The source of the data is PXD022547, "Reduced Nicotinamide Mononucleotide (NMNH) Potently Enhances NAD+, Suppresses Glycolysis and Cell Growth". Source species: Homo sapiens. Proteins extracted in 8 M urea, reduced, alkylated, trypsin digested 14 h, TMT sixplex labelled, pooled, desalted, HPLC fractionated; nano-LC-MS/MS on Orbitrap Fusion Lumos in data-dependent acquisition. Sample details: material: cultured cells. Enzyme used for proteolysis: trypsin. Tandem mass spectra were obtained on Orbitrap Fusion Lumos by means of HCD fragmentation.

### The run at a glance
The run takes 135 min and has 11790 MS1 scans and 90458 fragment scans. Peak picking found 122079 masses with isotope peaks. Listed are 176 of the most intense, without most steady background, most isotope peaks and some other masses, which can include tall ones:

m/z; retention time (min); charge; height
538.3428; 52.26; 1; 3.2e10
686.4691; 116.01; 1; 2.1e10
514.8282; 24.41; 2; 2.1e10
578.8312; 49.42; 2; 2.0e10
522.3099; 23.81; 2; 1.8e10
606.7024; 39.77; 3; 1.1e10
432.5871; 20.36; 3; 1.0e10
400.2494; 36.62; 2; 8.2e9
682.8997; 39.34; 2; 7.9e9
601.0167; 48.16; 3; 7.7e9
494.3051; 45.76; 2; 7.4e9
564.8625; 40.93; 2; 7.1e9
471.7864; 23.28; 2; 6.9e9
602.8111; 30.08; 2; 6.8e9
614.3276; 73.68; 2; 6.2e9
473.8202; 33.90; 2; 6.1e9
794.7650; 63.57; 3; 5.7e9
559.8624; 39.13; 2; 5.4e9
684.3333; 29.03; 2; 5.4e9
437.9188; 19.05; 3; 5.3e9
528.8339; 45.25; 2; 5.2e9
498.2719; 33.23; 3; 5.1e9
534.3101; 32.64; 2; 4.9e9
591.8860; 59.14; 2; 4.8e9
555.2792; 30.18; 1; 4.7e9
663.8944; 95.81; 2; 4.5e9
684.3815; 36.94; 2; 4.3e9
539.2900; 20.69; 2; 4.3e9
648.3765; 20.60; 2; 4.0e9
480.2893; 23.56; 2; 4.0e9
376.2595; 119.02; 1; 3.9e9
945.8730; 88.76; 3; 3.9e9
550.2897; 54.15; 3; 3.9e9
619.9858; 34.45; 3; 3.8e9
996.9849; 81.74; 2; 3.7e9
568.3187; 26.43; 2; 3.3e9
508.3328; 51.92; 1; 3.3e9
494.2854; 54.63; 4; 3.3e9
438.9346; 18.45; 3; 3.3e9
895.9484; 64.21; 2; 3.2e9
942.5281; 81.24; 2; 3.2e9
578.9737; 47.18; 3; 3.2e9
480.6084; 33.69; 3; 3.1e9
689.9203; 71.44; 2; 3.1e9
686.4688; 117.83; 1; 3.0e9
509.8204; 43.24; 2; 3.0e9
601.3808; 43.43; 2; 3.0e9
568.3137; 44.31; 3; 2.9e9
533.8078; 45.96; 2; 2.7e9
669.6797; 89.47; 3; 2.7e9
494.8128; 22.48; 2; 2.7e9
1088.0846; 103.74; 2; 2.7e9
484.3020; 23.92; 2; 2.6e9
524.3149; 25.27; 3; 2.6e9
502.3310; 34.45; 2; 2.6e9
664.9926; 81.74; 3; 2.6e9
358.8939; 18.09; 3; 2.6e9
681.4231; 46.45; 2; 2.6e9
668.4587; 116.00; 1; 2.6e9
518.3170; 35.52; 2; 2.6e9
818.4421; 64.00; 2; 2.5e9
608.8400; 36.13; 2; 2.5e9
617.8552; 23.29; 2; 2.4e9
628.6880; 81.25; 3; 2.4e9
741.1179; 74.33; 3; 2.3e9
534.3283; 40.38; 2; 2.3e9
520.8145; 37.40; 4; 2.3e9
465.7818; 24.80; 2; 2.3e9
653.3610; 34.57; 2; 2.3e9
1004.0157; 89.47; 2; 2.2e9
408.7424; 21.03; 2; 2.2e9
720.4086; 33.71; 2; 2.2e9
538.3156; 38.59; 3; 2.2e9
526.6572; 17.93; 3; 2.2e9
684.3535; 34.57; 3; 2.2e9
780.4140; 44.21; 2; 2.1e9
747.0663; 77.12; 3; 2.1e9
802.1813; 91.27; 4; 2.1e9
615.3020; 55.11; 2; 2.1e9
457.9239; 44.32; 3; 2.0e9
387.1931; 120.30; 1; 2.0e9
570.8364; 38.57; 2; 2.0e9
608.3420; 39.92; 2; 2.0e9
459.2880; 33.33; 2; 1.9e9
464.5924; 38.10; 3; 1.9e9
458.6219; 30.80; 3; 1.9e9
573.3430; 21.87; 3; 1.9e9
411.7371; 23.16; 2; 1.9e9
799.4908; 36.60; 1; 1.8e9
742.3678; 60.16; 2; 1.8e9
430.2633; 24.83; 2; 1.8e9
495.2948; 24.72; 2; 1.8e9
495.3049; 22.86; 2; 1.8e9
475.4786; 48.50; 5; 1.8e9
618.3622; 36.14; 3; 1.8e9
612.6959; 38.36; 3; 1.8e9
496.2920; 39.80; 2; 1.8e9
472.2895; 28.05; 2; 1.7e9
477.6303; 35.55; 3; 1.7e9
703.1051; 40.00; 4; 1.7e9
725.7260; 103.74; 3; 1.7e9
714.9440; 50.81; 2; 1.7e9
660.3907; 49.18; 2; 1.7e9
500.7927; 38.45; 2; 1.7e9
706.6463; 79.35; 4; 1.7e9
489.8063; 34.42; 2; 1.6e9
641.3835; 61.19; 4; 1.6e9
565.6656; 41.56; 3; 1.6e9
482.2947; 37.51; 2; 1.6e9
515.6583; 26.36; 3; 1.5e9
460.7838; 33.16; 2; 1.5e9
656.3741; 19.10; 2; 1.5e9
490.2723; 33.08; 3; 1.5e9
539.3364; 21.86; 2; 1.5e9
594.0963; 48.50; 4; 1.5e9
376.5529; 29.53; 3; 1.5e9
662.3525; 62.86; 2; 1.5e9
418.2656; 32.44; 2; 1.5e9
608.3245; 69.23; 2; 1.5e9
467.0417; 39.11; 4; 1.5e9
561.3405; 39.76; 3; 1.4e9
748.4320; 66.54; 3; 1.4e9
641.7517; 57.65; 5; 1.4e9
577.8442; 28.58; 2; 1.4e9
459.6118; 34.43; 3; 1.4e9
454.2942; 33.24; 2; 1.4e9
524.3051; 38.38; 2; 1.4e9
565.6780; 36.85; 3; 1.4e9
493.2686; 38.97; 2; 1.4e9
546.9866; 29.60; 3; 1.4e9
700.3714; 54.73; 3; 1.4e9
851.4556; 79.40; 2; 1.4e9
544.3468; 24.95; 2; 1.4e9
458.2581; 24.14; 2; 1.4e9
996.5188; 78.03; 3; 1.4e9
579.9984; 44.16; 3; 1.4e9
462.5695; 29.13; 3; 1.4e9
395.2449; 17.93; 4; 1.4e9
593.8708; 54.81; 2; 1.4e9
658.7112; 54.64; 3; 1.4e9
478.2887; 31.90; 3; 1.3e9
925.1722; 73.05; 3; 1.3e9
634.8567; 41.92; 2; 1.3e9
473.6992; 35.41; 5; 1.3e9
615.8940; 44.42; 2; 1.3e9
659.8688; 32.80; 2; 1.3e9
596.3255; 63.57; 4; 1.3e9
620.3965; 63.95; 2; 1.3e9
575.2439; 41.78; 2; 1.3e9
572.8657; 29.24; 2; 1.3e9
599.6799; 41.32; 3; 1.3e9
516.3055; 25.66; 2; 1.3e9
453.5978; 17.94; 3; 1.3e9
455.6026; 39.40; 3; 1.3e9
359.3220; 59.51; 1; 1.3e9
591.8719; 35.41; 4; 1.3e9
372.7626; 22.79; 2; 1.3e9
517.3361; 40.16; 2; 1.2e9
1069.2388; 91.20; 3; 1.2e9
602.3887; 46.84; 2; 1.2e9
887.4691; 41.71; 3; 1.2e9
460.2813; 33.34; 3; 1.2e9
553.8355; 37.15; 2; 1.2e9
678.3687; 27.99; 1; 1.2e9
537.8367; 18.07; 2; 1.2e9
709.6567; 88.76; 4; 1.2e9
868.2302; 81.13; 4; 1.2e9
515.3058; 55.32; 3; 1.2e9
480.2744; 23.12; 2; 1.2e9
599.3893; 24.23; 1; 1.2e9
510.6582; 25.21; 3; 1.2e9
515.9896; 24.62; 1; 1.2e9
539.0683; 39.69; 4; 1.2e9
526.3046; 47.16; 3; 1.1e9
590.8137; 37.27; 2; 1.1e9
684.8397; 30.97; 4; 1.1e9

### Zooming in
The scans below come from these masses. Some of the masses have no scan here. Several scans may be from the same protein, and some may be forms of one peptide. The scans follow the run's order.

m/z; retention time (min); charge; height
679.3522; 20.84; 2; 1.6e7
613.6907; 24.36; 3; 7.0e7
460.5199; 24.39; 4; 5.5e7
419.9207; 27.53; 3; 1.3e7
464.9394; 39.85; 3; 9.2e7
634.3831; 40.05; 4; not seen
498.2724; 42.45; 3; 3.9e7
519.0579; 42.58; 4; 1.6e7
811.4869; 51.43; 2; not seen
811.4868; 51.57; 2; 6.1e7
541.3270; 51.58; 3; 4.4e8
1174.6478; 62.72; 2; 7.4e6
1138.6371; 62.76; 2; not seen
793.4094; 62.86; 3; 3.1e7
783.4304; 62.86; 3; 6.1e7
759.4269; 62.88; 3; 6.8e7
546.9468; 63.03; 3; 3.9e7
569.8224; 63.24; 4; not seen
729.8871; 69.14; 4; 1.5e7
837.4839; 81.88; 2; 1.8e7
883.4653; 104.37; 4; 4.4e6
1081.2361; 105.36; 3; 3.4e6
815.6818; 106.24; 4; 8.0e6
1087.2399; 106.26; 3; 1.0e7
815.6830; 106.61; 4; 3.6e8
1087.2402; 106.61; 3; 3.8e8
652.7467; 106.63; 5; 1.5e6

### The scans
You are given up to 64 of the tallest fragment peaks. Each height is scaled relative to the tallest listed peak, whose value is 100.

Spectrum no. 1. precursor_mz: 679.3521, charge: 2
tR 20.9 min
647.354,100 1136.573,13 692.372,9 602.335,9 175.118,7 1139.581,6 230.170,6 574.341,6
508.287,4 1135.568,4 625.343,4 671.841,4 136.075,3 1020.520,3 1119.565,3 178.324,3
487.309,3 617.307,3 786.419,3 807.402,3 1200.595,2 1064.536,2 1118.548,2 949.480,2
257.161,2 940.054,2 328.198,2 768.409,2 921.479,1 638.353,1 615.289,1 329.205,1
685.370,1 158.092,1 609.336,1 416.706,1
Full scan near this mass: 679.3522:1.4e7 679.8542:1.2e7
Fragment ions:
175.12  y1
508.29  y4
609.34  y5
487.31  b2
602.34  b3
158.09  y1-NH3
257.16  y2-NH3
328.20  y3-NH3
692.37  y6-CH4SO
807.40  y7-CH4SO
685.37  b4-CH4SO
786.42  b5-CH4SO
416.71  b5-H2O^2+
949.48  b6-CH4SO
1020.52  b7-CH4SO
574.34  a3
647.35  parent-CH4SO^2+
136.08  imm. Y
230.17  tag ion
Putative peptide: K[+229.1629]EDM[+15.9949]TYAVR
Confidence: 50%
Not ruled out: [+229.1629]-KEDM[+15.9949]TYAVR [35%]
Positional isomers that this scan does not fully resolve.
From: Serine/arginine-rich splicing factor 1 (SRSF1, Q07955)

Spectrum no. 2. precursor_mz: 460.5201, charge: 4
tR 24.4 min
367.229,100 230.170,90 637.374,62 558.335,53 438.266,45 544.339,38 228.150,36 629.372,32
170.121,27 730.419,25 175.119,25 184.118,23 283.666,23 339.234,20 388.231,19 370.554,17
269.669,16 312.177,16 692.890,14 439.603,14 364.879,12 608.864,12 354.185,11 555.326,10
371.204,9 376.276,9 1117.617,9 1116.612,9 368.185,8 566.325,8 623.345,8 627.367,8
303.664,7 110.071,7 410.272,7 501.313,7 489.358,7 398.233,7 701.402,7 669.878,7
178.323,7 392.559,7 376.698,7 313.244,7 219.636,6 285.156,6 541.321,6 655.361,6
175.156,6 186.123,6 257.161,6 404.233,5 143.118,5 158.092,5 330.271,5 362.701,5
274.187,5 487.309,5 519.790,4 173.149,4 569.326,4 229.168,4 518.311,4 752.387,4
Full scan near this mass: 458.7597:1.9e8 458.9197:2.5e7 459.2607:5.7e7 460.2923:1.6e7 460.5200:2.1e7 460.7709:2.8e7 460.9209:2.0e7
Fragment ions:
175.12  y1
274.19  y2
388.23  y3
501.31  y4
558.34  y5
629.37  y6
730.42  y7
544.34  y8^2+
608.86  y9^2+
637.37  y10^2+
701.40  y11^2+
367.23  b1
184.12  b1^2+
438.27  b2
219.64  b2^2+
566.33  b3
283.67  b3^2+
623.35  b4
312.18  b4^2+
752.39  b5
376.70  b5^2+
555.33  b6^2+
370.55  b6^3+
404.23  b7^3+
669.88  b9^2+
158.09  y1-NH3
257.16  y2-NH3
371.20  y3-NH3
692.89  y11-NH3^2+
303.66  b4-NH3^2+
368.19  b5-NH3^2+
339.23  a1
410.27  a2
285.16  internal GIN
487.31  internal EK[+229.1629]
110.07  imm. H
230.17  tag ion
Putative peptide: [+229.1629]-HAQGEK[+229.1629]TAGINVR
Confidence: 99%
From: T-complex protein 1 subunit delta (CCT4, P50991)

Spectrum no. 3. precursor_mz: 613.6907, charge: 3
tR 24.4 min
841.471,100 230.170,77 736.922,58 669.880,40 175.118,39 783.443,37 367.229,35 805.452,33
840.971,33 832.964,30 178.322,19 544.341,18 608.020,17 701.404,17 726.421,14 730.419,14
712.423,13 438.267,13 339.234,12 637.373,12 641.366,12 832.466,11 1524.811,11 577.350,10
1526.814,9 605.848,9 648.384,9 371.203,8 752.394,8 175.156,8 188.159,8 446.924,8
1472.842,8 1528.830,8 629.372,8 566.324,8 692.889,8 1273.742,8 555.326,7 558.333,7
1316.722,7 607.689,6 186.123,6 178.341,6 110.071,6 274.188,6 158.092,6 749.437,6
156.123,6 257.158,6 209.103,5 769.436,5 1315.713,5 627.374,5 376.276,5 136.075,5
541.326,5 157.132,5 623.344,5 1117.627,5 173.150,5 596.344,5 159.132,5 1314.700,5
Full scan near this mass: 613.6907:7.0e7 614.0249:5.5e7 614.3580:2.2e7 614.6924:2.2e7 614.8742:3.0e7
The same neutral mass as scan 2, in a different charge state and at about the same time. Shared peaks include that scan's y1, y2, y5, y6, y7, y8^2+, y10^2+ and y11^2+.
Fragment ions:
175.12  y1
274.19  y2
558.33  y5
629.37  y6
730.42  y7
544.34  y8^2+
1273.74  y10
637.37  y10^2+
701.40  y11^2+
1472.84  y12
736.92  y12^2+
367.23  b1
438.27  b2
566.32  b3
623.34  b4
752.39  b5
555.33  b6^2+
605.85  b7^2+
641.37  b8^2+
669.88  b9^2+
726.42  b10^2+
783.44  b11^2+
158.09  y1-NH3
257.16  y2-NH3
371.20  y3-NH3
692.89  y11-NH3^2+
339.23  a1
607.69  parent-H2O^3+
608.02  parent-NH3^3+
110.07  imm. H
230.17  tag ion
Putative peptide: [+229.1629]-HAQGEK[+229.1629]TAGINVR
Confidence: 99%
From: T-complex protein 1 subunit delta (CCT4, P50991)

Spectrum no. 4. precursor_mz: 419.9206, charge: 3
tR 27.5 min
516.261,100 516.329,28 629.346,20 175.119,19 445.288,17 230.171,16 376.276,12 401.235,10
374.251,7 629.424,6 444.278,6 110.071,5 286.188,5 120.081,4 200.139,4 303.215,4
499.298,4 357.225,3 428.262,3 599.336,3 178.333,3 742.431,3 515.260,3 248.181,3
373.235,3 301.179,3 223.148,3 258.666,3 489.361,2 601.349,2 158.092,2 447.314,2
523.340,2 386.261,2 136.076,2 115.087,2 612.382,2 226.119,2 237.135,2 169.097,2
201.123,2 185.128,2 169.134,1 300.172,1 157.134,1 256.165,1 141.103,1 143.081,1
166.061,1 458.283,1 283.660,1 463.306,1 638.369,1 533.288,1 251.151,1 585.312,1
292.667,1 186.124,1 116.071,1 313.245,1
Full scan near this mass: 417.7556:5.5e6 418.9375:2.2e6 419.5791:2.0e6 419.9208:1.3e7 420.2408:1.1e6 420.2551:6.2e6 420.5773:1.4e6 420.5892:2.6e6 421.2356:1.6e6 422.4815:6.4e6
Fragment ions:
175.12  y1
401.24  b2
516.26  b3
629.35  b4
742.43  b5
158.09  y1-NH3
601.35  a4
230.17  tag ion
Putative peptide: [+229.1629]-NGDILLLNR picked at isotope +1
Confidence: 55%
Not ruled out: [+229.1629]-NGDILLLN[+0.9840]R [20%]
A deamidated peptide is hard to tell from a heavier isotope of the unmodified one.
From: DNA-directed RNA polymerase I subunit RPA1 (POLR1A, O95602), if the peptide is right

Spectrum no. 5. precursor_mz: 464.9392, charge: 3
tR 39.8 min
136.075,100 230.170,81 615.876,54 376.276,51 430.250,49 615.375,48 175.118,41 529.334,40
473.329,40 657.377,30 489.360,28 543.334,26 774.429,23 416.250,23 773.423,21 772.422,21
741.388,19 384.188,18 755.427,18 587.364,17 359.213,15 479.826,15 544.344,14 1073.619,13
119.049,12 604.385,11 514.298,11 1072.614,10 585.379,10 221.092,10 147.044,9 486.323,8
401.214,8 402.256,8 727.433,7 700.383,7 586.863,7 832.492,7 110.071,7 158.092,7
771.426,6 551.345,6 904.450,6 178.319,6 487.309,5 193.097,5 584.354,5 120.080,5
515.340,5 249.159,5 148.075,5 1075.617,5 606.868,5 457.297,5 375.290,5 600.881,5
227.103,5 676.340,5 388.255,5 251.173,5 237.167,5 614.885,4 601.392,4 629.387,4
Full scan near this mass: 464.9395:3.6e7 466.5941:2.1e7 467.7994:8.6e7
Fragment ions:
376.28  y1
489.36  y2
604.39  y3
832.49  y5
551.35  y7^2+
586.86  y8^2+
615.38  y9^2+
221.09  b2
676.34  b6
904.45  b8
587.36  y3-NH3
193.10  a2
136.08  imm. Y
230.17  tag ion
615.88  y9^2+ iso1
Putative peptide: YGAIRDIDLK[+229.1629]
Confidence: 99%
From: Serine/arginine-rich splicing factor 1 (SRSF1, Q07955)

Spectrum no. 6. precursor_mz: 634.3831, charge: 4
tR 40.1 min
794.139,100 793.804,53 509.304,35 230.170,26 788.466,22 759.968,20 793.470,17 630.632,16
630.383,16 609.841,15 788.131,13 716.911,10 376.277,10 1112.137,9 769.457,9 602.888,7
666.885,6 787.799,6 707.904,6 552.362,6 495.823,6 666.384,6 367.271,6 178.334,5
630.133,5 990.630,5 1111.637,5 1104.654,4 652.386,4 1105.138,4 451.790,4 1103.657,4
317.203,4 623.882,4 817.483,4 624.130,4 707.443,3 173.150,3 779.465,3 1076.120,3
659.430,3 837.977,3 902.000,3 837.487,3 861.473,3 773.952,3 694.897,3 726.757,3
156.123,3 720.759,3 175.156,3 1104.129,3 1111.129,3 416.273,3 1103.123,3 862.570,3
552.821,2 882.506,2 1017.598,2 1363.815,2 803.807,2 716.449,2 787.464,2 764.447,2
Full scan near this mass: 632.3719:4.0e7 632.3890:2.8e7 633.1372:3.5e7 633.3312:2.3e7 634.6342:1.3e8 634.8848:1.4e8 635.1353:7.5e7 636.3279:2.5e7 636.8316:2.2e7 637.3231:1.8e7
Fragment ions:
376.28  y1
367.27  y2^2+
862.57  y3
990.63  y4
495.82  y4^2+
552.36  y5^2+
602.89  y6^2+
230.17  tag ion
Putative peptide: [+229.1629]-QNGTVVQYLPTLQEK[+229.1629]K[+229.1629] picked at isotope +1
Confidence: 45%
From: Nuclear pore complex protein Nup214 (NUP214, P35658), if the peptide is right

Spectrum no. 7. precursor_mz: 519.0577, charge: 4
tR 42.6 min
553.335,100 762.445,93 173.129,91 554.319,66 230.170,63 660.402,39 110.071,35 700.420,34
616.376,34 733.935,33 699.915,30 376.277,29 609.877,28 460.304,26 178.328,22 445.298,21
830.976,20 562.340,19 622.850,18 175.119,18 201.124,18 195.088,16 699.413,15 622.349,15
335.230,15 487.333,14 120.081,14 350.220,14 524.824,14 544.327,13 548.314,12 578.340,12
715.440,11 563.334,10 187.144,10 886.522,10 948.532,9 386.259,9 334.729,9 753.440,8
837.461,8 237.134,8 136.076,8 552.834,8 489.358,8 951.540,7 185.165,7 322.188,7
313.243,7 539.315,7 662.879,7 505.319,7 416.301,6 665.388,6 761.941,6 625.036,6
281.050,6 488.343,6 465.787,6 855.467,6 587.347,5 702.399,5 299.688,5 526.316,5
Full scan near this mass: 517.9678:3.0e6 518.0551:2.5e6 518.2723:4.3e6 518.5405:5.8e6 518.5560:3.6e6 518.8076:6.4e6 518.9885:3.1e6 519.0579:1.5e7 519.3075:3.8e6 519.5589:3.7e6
Fragment ions:
376.28  y1
505.32  y2
562.34  y3
460.30  y4^2+
524.82  y5^2+
350.22  y5^3+
553.34  y6^2+
609.88  y7^2+
660.40  y8^2+
733.94  y9^2+
762.45  y10^2+
830.98  y11^2+
554.32  y11^3+
587.35  y12^3+
625.04  y13^3+
201.12  b2
855.47  b8
544.33  y3-H2O
753.44  y10-H2O^2+
837.46  b8-H2O
173.13  a2
195.09  internal HG
237.13  internal VH
110.07  imm. H
120.08  imm. F
230.17  tag ion
Putative peptide: TVIVHGFTLGEK[+229.1629]GEK[+229.1629]
Confidence: 99%
From: Isoleucine--tRNA ligase, mitochondrial (IARS2, Q9NSE4)

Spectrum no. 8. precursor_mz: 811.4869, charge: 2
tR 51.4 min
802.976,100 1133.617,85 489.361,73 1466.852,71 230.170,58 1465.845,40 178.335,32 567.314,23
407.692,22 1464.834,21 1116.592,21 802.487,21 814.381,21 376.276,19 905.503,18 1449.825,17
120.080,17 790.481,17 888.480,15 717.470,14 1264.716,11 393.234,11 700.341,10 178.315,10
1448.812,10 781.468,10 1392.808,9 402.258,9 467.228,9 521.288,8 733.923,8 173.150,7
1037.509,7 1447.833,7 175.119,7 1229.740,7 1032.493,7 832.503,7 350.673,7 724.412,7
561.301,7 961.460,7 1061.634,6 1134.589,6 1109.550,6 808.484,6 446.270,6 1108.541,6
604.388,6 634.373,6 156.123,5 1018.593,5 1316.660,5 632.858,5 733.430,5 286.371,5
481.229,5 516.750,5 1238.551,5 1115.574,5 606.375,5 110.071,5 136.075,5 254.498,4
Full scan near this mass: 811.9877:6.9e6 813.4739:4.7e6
Against scan 5, the neutral mass is about 229.16 Da heavier. The peaks in common include scan 5's y1, y2, y3 and y5. Shifted by that mass: scan 5's b6 to 905.50, b8 to 1133.62.
Fragment ions:
376.28  y1
489.36  y2
604.39  y3
717.47  y4
832.50  y5
1229.74  y9
393.23  b1
521.29  b3
634.37  b4
790.48  b5
905.50  b6
1018.59  b7
1133.62  b8
567.31  b8^2+
606.38  y9-H2O^2+
888.48  b6-NH3
1116.59  b8-NH3
802.49  parent-H2O^2+
802.98  parent-NH3^2+
136.08  imm. Y
230.17  tag ion
Putative peptide: [+229.1629]-YGAIRDIDLK[+229.1629]
Confidence: 99%
From: Serine/arginine-rich splicing factor 1 (SRSF1, Q07955)

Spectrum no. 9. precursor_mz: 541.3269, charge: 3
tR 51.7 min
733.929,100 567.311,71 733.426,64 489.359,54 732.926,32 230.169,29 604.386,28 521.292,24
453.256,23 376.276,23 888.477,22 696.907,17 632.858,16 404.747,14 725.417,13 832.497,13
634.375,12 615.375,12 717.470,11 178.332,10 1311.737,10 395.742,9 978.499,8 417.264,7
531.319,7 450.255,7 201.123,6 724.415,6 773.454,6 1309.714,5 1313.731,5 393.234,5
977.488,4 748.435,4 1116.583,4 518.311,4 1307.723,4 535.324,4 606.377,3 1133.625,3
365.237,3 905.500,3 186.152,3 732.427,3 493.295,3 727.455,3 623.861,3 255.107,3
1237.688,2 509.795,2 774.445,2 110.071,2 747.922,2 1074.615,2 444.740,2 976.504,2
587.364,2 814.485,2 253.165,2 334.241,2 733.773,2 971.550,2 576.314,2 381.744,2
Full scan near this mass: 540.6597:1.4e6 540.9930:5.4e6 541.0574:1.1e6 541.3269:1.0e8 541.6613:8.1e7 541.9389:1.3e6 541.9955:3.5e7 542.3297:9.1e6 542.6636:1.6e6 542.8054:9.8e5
Same neutral mass as scan 8, at another charge and at about the same time. Shared peaks include that scan's b6, b8, b8^2+, y1, y2, y3, y4 and y5.
Fragment ions:
376.28  y1
489.36  y2
604.39  y3
717.47  y4
832.50  y5
615.38  y9^2+
393.23  b1
450.26  b2
521.29  b3
634.38  b4
395.74  b5^2+
905.50  b6
453.26  b6^2+
509.80  b7^2+
1133.63  b8
567.31  b8^2+
587.36  y3-NH3
814.49  y5-H2O
773.45  b5-NH3
888.48  b6-NH3
444.74  b6-NH3^2+
1116.58  b8-NH3
365.24  a1
493.30  a3
606.38  a4
535.32  parent-H2O^3+
230.17  tag ion
Putative peptide: [+229.1629]-YGAIRDIDLK[+229.1629]
Confidence: 99%
From: Serine/arginine-rich splicing factor 1 (SRSF1, Q07955)

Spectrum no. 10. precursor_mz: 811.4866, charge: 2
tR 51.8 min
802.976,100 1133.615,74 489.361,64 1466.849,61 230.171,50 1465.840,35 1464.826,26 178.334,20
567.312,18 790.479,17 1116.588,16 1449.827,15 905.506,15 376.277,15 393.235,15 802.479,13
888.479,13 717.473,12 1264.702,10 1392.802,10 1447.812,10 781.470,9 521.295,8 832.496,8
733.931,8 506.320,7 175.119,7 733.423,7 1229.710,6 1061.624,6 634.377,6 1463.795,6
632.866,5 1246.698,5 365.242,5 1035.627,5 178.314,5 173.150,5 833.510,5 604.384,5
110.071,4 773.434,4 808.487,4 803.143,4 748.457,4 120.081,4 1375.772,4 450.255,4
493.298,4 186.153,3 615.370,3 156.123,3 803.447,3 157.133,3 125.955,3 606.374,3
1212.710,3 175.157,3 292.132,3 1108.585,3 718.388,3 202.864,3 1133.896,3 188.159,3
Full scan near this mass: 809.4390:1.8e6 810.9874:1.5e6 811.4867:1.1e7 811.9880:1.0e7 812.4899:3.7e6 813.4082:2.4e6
Same neutral mass as scan 9, in a different charge state and at about the same time. Shared peaks include scan 9's b8, b8^2+, y1, y2, y3, y4, y5 and y9^2+.
Fragment ions:
376.28  y1
489.36  y2
604.38  y3
717.47  y4
832.50  y5
615.37  y9^2+
393.24  b1
450.26  b2
521.30  b3
634.38  b4
790.48  b5
905.51  b6
1133.62  b8
567.31  b8^2+
1246.70  b9
1212.71  y9-NH3
606.37  y9-H2O^2+
888.48  b6-NH3
1116.59  b8-NH3
365.24  a1
493.30  a3
802.48  parent-H2O^2+
802.98  parent-NH3^2+
230.17  tag ion
Putative peptide: [+229.1629]-YGAIRDIDLK[+229.1629]
Confidence: 99%
From: Serine/arginine-rich splicing factor 1 (SRSF1, Q07955)

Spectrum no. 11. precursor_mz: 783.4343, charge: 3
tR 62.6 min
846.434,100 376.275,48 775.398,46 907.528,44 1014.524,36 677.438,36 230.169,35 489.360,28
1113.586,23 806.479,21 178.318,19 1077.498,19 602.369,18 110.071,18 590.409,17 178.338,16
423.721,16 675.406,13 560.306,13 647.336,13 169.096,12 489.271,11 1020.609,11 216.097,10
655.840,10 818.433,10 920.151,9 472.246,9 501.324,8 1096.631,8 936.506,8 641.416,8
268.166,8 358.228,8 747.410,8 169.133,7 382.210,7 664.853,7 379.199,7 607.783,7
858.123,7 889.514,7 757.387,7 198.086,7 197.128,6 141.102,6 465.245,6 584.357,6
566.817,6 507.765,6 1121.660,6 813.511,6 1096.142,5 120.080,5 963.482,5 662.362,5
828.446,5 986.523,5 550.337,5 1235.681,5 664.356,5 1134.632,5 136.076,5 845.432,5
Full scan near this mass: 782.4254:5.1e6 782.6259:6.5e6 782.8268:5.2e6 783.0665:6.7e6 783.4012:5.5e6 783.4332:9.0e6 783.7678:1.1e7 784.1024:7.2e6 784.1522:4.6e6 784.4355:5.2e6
Fragment ions:
376.28  y1
489.36  y2
590.41  y3
677.44  y4
806.48  y5
907.53  y6
1020.61  y7
1121.66  y8
664.36  y17^3+
358.23  b1
489.27  b2
560.31  b3
647.34  b4
775.40  b5
846.43  b6
1014.52  b8
1113.59  b9
889.51  y6-H2O
472.25  b2-NH3
757.39  b5-H2O
818.43  a6
986.52  a8
141.10  internal AP-CO
169.10  internal AP
198.09  internal SQ-H2O
216.10  internal SQ
268.17  internal PAV
382.21  internal PAVN
230.17  tag ion
Putative peptide: [+229.1629]-QMASQAPAVNTLTESTLK[+229.1629]
Confidence: 99%
From: Nuclear pore complex protein Nup214 (NUP214, P35658)

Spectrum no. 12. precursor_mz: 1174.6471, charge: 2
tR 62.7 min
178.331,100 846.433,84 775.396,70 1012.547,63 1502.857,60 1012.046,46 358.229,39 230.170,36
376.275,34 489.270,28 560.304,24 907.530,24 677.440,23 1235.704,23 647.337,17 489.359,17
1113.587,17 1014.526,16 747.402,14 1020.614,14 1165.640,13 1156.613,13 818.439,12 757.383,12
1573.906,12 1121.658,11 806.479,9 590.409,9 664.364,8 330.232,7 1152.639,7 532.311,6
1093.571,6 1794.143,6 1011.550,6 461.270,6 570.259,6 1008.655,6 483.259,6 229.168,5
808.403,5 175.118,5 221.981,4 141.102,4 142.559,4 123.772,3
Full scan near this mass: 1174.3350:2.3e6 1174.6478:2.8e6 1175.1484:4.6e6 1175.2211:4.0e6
Same neutral mass as scan 11, at another charge and at about the same time. Recurring here: scan 11's y1, y2, y3, y4, y5, y6, y7 and y8.
Fragment ions:
376.28  y1
489.36  y2
590.41  y3
677.44  y4
806.48  y5
907.53  y6
1020.61  y7
1121.66  y8
1235.70  y9
1502.86  y12
1573.91  y13
358.23  b1
489.27  b2
560.30  b3
647.34  b4
775.40  b5
846.43  b6
1014.53  b8
1113.59  b9
757.38  b5-H2O
330.23  a1
461.27  a2
532.31  a3
747.40  a5
818.44  a6
1165.64  parent-H2O^2+
483.26  internal PAVNT
230.17  tag ion
Putative peptide: [+229.1629]-QMASQAPAVNTLTESTLK[+229.1629]
Confidence: 99%
From: Nuclear pore complex protein Nup214 (NUP214, P35658)

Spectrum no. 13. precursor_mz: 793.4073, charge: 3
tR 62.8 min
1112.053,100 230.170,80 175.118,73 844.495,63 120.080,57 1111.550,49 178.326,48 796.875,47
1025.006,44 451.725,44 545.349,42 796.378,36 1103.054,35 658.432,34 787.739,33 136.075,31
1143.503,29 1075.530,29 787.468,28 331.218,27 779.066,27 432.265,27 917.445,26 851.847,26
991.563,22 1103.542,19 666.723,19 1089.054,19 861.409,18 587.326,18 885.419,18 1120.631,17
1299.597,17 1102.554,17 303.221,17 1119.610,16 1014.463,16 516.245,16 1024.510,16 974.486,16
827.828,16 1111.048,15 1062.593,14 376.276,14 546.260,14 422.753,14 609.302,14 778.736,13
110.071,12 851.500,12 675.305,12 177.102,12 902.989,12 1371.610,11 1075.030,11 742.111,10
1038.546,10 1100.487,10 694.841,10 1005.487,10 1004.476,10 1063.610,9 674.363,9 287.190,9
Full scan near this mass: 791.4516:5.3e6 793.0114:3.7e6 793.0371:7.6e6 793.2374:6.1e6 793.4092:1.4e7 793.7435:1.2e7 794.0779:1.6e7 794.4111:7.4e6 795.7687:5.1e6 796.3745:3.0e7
Fragment ions:
175.12  y1
546.26  y4
675.31  y5
451.73  y7^2+
516.25  y8^2+
796.38  y14^2+
917.45  y16^2+
1024.51  y18^2+
331.22  b1
432.27  b2
545.35  b3
658.43  b4
787.47  b5
844.50  b6
991.56  b7
1062.59  b8
1119.61  b9
1102.55  b18^2+
885.42  y7-NH3
1014.46  y8-NH3
1143.50  y9-NH3
1299.60  y11-NH3
303.22  a1
787.74  parent-NH3^3+
120.08  imm. F
230.17  tag ion
796.88  y14^2+ iso1
1103.05  b18^2+ iso1
Putative peptide: [+229.1629]-TTLLEGFAGVEEAREQNER
Confidence: 99%
From: Nuclear pore complex protein Nup214 (NUP214, P35658)

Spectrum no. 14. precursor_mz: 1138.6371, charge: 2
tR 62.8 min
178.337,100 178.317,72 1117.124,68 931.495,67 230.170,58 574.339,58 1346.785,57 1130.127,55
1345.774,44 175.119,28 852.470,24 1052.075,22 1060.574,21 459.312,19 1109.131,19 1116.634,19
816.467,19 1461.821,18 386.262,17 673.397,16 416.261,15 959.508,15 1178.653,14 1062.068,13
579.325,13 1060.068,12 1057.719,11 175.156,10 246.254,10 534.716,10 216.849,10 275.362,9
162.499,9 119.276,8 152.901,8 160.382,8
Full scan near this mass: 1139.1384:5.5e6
Fragment ions:
175.12  y1
416.26  y4
579.33  y5
1345.77  y9
673.40  y9^2+
459.31  b2
574.34  b3
816.47  b5
931.50  b6
1130.13  parent-NH3^2+
230.17  tag ion
1346.79  y9 iso1
Putative peptide: TK[+229.1629]DIEDVFYK[+229.1629]YGAIR
Confidence: 99%
From: Serine/arginine-rich splicing factor 1 (SRSF1, Q07955)

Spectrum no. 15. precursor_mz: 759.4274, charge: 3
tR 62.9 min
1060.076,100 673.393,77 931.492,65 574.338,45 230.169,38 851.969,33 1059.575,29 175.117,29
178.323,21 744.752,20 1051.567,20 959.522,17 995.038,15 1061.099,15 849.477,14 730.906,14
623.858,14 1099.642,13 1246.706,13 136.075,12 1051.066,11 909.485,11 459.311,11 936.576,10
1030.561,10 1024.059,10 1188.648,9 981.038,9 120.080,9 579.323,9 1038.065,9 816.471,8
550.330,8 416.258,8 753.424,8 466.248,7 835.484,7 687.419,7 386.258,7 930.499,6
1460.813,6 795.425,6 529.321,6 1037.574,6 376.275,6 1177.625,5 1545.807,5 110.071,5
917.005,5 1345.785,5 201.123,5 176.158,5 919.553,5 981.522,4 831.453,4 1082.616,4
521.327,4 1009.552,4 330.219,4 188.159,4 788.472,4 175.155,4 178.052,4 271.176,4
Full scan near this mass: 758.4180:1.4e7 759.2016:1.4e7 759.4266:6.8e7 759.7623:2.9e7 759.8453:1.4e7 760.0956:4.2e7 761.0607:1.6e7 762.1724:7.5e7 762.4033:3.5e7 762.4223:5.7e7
The same neutral mass as scan 14, in a different charge state and at about the same time. Recurring here: scan 14's b3, b5, b6, y1, y4, y5, y9 and y9^2+.
Fragment ions:
175.12  y1
416.26  y4
579.32  y5
936.58  y6
1099.64  y7
550.33  y7^2+
1246.71  y8
623.86  y8^2+
1345.79  y9
673.39  y9^2+
1460.81  y10
730.91  y10^2+
795.43  y11^2+
851.97  y12^2+
909.49  y13^2+
459.31  b2
574.34  b3
687.42  b4
816.47  b5
931.49  b6
466.25  b6^2+
1030.56  b7
1177.63  b8
849.48  b10^2+
959.52  b12^2+
995.04  b13^2+
1051.57  b14^2+
271.18  y2-NH3
919.55  y6-NH3
1082.62  y7-NH3
788.47  a5
753.42  parent-H2O^3+
521.33  internal YK[+229.1629]
831.45  internal FYK[+229.1629]Y
120.08  imm. F
136.08  imm. Y
230.17  tag ion
Putative peptide: TK[+229.1629]DIEDVFYK[+229.1629]YGAIR
Confidence: 99%
From: Serine/arginine-rich splicing factor 1 (SRSF1, Q07955)

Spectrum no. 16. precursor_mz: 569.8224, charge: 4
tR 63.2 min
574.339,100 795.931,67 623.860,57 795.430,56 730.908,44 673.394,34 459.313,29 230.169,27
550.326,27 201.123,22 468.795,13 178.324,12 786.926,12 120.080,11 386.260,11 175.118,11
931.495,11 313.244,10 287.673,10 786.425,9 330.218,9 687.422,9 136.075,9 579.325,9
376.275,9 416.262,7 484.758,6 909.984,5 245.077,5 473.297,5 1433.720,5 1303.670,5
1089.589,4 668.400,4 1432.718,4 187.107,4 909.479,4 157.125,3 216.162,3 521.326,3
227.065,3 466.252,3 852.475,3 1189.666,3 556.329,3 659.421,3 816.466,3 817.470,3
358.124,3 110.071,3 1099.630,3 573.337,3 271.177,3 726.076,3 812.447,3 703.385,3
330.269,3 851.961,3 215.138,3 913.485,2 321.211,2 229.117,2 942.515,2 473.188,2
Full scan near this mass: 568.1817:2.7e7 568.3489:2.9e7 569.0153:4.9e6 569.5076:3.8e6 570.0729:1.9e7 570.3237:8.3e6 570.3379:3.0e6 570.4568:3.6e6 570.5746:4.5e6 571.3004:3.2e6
The same neutral mass as scan 15, in a different charge state and at about the same time. The peaks in common include scan 15's y4, y5, y7^2+, y8^2+, y9^2+, y10^2+, y11^2+ and y13^2+.
Fragment ions:
175.12  y1
416.26  y4
579.33  y5
468.80  y6^2+
550.33  y7^2+
623.86  y8^2+
673.39  y9^2+
730.91  y10^2+
795.43  y11^2+
909.48  y13^2+
459.31  b2
574.34  b3
287.67  b3^2+
687.42  b4
816.47  b5
931.50  b6
466.25  b6^2+
271.18  y2-NH3
786.43  y11-H2O^2+
556.33  b3-H2O
913.49  b6-H2O
201.12  internal DI-CO
227.07  internal ED-H2O
229.12  internal DI
245.08  internal ED
473.19  internal DIED
521.33  internal YK[+229.1629]
668.40  internal FYK[+229.1629]
120.08  imm. F
136.08  imm. Y
230.17  tag ion
786.93  y11-H2O^2+ iso1
795.93  y11^2+ iso1
817.47  b5 iso1
909.98  y13^2+ iso1
Putative peptide: TK[+229.1629]DIEDVFYK[+229.1629]YGAIR
Confidence: 99%
From: Serine/arginine-rich splicing factor 1 (SRSF1, Q07955)

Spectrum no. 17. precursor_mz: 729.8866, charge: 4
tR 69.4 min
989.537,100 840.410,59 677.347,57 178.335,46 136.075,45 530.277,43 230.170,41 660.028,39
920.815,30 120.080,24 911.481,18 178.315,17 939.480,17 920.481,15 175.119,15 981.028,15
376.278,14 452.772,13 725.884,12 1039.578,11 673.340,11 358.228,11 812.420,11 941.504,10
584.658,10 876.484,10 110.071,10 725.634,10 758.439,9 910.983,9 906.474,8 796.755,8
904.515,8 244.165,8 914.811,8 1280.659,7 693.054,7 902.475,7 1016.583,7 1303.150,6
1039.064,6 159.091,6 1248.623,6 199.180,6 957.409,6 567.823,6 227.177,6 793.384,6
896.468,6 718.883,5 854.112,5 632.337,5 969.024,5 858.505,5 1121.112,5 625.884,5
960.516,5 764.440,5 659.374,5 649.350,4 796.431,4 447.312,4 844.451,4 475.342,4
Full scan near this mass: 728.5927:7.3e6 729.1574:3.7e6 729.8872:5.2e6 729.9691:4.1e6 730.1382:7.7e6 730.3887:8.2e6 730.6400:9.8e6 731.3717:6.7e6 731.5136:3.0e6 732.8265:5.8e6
Fragment ions:
175.12  y1
452.77  y4^2+
567.82  y6^2+
632.34  y7^2+
876.48  y9^2+
584.66  y9^3+
989.54  y11^2+
660.03  y11^3+
1039.06  y12^2+
693.05  y12^3+
796.43  y14^3+
358.23  b1
530.28  b3
677.35  b4
840.41  b5
939.48  b6
914.81  b16^3+
981.03  y11-NH3^2+
649.35  a4
812.42  a5
911.48  a6
725.63  parent-NH3^4+
120.08  imm. F
136.08  imm. Y
159.09  imm. W
230.17  tag ion
725.88  parent-NH3^4+ iso1
Putative peptide: [+229.1629]-QGDFYVPEMK[+229.1629]ETEWK[+229.1629]WR
Confidence: 99%
From: Testis-expressed protein 264 (TEX264, Q9Y6I9)

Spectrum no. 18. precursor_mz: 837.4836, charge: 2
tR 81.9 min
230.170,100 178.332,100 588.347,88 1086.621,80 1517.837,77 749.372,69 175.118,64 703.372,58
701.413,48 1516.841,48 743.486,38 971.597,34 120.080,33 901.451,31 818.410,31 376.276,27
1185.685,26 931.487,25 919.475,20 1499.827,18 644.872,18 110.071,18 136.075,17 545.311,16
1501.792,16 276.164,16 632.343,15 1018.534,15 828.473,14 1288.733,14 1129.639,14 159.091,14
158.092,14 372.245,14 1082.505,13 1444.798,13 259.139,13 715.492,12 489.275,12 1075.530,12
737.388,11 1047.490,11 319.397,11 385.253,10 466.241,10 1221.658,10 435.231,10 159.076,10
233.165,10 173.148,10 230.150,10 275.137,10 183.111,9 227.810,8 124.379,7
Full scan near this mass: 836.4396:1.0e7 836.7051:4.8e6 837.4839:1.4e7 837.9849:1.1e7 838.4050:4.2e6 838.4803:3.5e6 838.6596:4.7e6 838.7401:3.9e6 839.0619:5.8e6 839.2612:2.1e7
Fragment ions:
175.12  y1
276.16  y2
489.28  y4
588.35  y5
703.37  y6
818.41  y7
931.49  y8
466.24  y8^2+
743.49  b4
971.60  b6
1086.62  b7
1185.69  b8
1499.83  b11
158.09  y1-NH3
259.14  y2-NH3
715.49  a4
828.47  parent-H2O^2+
230.17  tag ion
Putative peptide: [+229.1629]-SILK[+72.0211]IDDVVNTR
Confidence: 75%
From: T-complex protein 1 subunit delta (CCT4, P50991), if the peptide is right

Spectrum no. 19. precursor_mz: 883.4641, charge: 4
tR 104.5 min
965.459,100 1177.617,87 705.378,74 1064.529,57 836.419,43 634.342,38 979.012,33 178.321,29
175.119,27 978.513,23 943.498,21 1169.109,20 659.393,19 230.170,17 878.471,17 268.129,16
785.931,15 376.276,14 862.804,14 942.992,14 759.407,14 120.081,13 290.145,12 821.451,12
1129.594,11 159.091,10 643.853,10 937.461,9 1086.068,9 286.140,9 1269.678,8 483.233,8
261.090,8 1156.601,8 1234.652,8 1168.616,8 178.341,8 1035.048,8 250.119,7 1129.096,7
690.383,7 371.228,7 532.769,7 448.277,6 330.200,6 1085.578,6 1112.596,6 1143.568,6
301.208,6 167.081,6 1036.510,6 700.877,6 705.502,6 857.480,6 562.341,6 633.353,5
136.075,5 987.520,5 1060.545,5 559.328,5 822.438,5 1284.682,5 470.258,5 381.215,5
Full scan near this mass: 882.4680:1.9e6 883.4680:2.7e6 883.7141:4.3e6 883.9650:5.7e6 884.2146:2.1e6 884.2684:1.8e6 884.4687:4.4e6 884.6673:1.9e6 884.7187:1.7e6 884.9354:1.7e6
Fragment ions:
175.12  y1
290.15  y2
559.33  y4
643.85  y11^2+
700.88  y12^2+
785.93  y14^2+
821.45  y15^2+
878.47  y16^2+
942.99  y17^2+
978.51  y18^2+
1035.05  y19^2+
1085.58  y20^2+
1129.10  y21^2+
301.21  b1
448.28  b2
634.34  b4
705.38  b5
836.42  b6
965.46  b7
1064.53  b8
1177.62  b9
1269.68  y11-NH3
1168.62  y22-H2O^2+
1169.11  y22-NH3^2+
937.46  a7
261.09  internal ME
268.13  internal PST-H2O
286.14  internal PST
470.26  internal PSTLA
120.08  imm. F
230.17  tag ion
943.50  y17^2+ iso1
979.01  y18^2+ iso1
1129.59  y21^2+ iso1
Putative peptide: [+229.1629]-AFADAMEVIPSTLAENAGLNPISTVTELRN[+0.9840]R
Confidence: 98%
From: T-complex protein 1 subunit delta (CCT4, P50991)

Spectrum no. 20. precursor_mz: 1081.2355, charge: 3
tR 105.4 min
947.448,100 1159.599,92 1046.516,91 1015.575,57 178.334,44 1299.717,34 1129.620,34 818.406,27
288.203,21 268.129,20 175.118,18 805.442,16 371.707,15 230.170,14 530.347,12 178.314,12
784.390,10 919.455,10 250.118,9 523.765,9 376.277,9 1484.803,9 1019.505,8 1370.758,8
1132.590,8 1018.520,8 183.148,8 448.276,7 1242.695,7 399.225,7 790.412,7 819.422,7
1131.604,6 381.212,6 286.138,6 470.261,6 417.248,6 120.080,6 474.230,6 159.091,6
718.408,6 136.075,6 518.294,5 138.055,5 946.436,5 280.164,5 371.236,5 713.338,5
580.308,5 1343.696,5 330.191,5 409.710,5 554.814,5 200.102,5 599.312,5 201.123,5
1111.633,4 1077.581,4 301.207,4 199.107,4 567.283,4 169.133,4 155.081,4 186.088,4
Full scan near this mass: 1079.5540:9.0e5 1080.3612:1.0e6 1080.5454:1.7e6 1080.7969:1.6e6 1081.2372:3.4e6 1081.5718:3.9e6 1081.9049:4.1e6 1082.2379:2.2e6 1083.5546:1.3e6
Compared with scan 19, the neutral mass is about 289.14 Da lighter. Recurring here: scan 19's b1, b2 and y1.
Fragment ions:
175.12  y1
288.20  y2
417.25  y3
518.29  y4
718.41  y6
805.44  y7
1015.58  y9
1129.62  y10
1242.70  y11
1299.72  y12
1370.76  y13
1484.80  y14
301.21  b1
448.28  b2
818.41  b6
947.45  b7
1046.52  b8
1159.60  b9
1343.70  b11
790.41  a6
919.46  a7
1018.52  a8
1131.60  a9
186.09  internal NA
201.12  internal IS
268.13  internal PST-H2O
286.14  internal PST
399.23  internal IPST
470.26  internal PSTLA
120.08  imm. F
230.17  tag ion
Putative peptide: [+229.1629]-AFAD[-18.0106]AMEVIPSTLAENAGLNPISTVTELR
Confidence: 85%
From: T-complex protein 1 subunit delta (CCT4, P50991)

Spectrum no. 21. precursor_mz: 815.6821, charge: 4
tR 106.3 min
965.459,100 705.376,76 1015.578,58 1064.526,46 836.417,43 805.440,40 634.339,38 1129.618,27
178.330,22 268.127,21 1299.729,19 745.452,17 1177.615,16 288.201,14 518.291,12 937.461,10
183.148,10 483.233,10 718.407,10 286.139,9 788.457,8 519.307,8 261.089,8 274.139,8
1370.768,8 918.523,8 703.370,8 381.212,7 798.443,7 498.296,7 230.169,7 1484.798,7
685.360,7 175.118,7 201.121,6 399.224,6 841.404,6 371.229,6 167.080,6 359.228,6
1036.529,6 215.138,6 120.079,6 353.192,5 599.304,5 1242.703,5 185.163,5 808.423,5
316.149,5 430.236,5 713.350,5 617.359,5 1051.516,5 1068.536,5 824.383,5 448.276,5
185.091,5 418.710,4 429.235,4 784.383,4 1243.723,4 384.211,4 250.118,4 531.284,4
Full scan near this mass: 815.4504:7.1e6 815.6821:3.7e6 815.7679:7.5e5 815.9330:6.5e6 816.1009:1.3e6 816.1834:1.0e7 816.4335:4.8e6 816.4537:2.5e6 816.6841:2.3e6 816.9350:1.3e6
Relative to scan 20, the neutral mass is about 18.01 Da heavier. Recurring here: that scan's y6, y7, y9, y10, y11, y12, y13 and y14. Moved by the same mass: that scan's b6 to 836.42, b7 to 965.46, b8 to 1064.53, b9 to 1177.62.
Fragment ions:
175.12  y1
288.20  y2
518.29  y4
617.36  y5
718.41  y6
805.44  y7
918.52  y8
1015.58  y9
1129.62  y10
1242.70  y11
1299.73  y12
1370.77  y13
1484.80  y14
448.28  b2
519.31  b3
634.34  b4
705.38  b5
836.42  b6
965.46  b7
1064.53  b8
1177.62  b9
808.42  a6
937.46  a7
1036.53  a8
167.08  internal PS-H2O
185.09  internal PS
201.12  internal IS
215.14  internal TL
261.09  internal ME
268.13  internal PST-H2O
286.14  internal PST
399.22  internal IPST
599.30  internal PSTLAE
120.08  imm. F
230.17  tag ion
Putative peptide: [+229.1629]-AFADAMEVIPSTLAENAGLNPISTVTELR
Confidence: 99%
From: T-complex protein 1 subunit delta (CCT4, P50991)

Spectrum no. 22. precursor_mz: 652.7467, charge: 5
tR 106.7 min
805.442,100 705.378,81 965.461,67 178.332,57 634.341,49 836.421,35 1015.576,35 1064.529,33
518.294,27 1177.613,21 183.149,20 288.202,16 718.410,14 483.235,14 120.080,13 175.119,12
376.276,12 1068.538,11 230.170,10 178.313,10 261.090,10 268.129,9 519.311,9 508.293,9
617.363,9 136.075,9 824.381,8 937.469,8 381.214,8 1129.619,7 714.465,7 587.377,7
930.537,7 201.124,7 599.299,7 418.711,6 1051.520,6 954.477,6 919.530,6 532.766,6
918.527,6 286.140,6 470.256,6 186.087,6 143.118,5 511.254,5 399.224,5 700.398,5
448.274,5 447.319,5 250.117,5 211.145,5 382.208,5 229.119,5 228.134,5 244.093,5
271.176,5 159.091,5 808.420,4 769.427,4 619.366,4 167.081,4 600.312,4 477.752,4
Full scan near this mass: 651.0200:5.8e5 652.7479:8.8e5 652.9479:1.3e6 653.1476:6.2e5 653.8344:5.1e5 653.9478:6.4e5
Same neutral mass as scan 21, at another charge and at about the same time. Recurring here: scan 21's y2, y4, y5, y6, y7, y8, y9 and y10.
Fragment ions:
175.12  y1
288.20  y2
518.29  y4
617.36  y5
718.41  y6
805.44  y7
918.53  y8
1015.58  y9
508.29  y9^2+
1129.62  y10
448.27  b2
519.31  b3
634.34  b4
705.38  b5
836.42  b6
965.46  b7
1064.53  b8
1177.61  b9
271.18  y2-NH3
700.40  y6-H2O
808.42  a6
937.47  a7
183.15  internal IP-CO
186.09  internal NA
201.12  internal IS
211.15  internal IP
228.13  internal LN
229.12  internal EV
244.09  internal EN
261.09  internal ME
268.13  internal PST-H2O
286.14  internal PST
382.21  internal GLNP
399.22  internal IPST
120.08  imm. F
230.17  tag ion
919.53  y8 iso1
Putative peptide: [+229.1629]-AFADAMEVIPSTLAENAGLNPISTVTELR
Confidence: 99%
From: T-complex protein 1 subunit delta (CCT4, P50991)

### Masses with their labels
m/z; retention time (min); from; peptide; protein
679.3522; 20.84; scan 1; K[+229.1629]EDM[+15.9949]TYAVR (site uncertain); SRSF1
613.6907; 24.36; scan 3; [+229.1629]-HAQGEK[+229.1629]TAGINVR; CCT4
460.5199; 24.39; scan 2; [+229.1629]-HAQGEK[+229.1629]TAGINVR; CCT4
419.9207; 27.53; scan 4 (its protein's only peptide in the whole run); [+229.1629]-NGDILLLNR picked at isotope +1 (uncertain); POLR1A, if the peptide is right (rests on one peptide)
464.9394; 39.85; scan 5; YGAIRDIDLK[+229.1629]; SRSF1
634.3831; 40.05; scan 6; [+229.1629]-QNGTVVQYLPTLQEK[+229.1629]K[+229.1629] picked at isotope +1 (only a guess); NUP214, if the peptide is right
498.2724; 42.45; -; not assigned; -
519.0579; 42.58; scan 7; TVIVHGFTLGEK[+229.1629]GEK[+229.1629]; IARS2
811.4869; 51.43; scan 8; [+229.1629]-YGAIRDIDLK[+229.1629]; SRSF1
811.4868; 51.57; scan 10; [+229.1629]-YGAIRDIDLK[+229.1629]; SRSF1
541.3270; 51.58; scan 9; [+229.1629]-YGAIRDIDLK[+229.1629]; SRSF1
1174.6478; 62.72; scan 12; [+229.1629]-QMASQAPAVNTLTESTLK[+229.1629]; NUP214
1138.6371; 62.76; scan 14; TK[+229.1629]DIEDVFYK[+229.1629]YGAIR; SRSF1
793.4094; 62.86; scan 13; [+229.1629]-TTLLEGFAGVEEAREQNER; NUP214
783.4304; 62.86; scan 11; [+229.1629]-QMASQAPAVNTLTESTLK[+229.1629]; NUP214
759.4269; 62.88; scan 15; TK[+229.1629]DIEDVFYK[+229.1629]YGAIR; SRSF1
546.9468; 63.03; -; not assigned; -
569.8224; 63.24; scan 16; TK[+229.1629]DIEDVFYK[+229.1629]YGAIR; SRSF1
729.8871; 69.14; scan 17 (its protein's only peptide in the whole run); [+229.1629]-QGDFYVPEMK[+229.1629]ETEWK[+229.1629]WR; TEX264 (rests on one peptide)
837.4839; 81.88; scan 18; [+229.1629]-SILK[+72.0211]IDDVVNTR (uncertain); CCT4, if the peptide is right
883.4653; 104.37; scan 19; [+229.1629]-AFADAMEVIPSTLAENAGLNPISTVTELRN[+0.9840]R; CCT4
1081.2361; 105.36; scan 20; [+229.1629]-AFAD[-18.0106]AMEVIPSTLAENAGLNPISTVTELR; CCT4
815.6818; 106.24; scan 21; [+229.1629]-AFADAMEVIPSTLAENAGLNPISTVTELR; CCT4
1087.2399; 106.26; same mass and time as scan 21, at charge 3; [+229.1629]-AFADAMEVIPSTLAENAGLNPISTVTELR; CCT4
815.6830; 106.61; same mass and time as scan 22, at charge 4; [+229.1629]-AFADAMEVIPSTLAENAGLNPISTVTELR; CCT4
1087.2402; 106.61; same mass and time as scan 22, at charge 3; [+229.1629]-AFADAMEVIPSTLAENAGLNPISTVTELR; CCT4
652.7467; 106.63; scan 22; [+229.1629]-AFADAMEVIPSTLAENAGLNPISTVTELR; CCT4

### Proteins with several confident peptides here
- Scans 1, 5, 8, 9, 10, 14, 15 and 16: 3 peptides of Serine/arginine-rich splicing factor 1 (SRSF1, Q07955). These scans cover residues 29-48 and 165-173 of its 248 residues.
- Scans 2, 3, 19, 20, 21 and 22: 3 peptides of T-complex protein 1 subunit delta (CCT4, P50991). These scans cover residues 453-496 of its 539 residues. Scan 18 may belong here too.
- Scans 11, 12 and 13: 2 peptides of Nuclear pore complex protein Nup214 (NUP214, P35658). These scans cover residues 770-788 and 1100-1117 of its 2090 residues. Scan 6 may belong here too.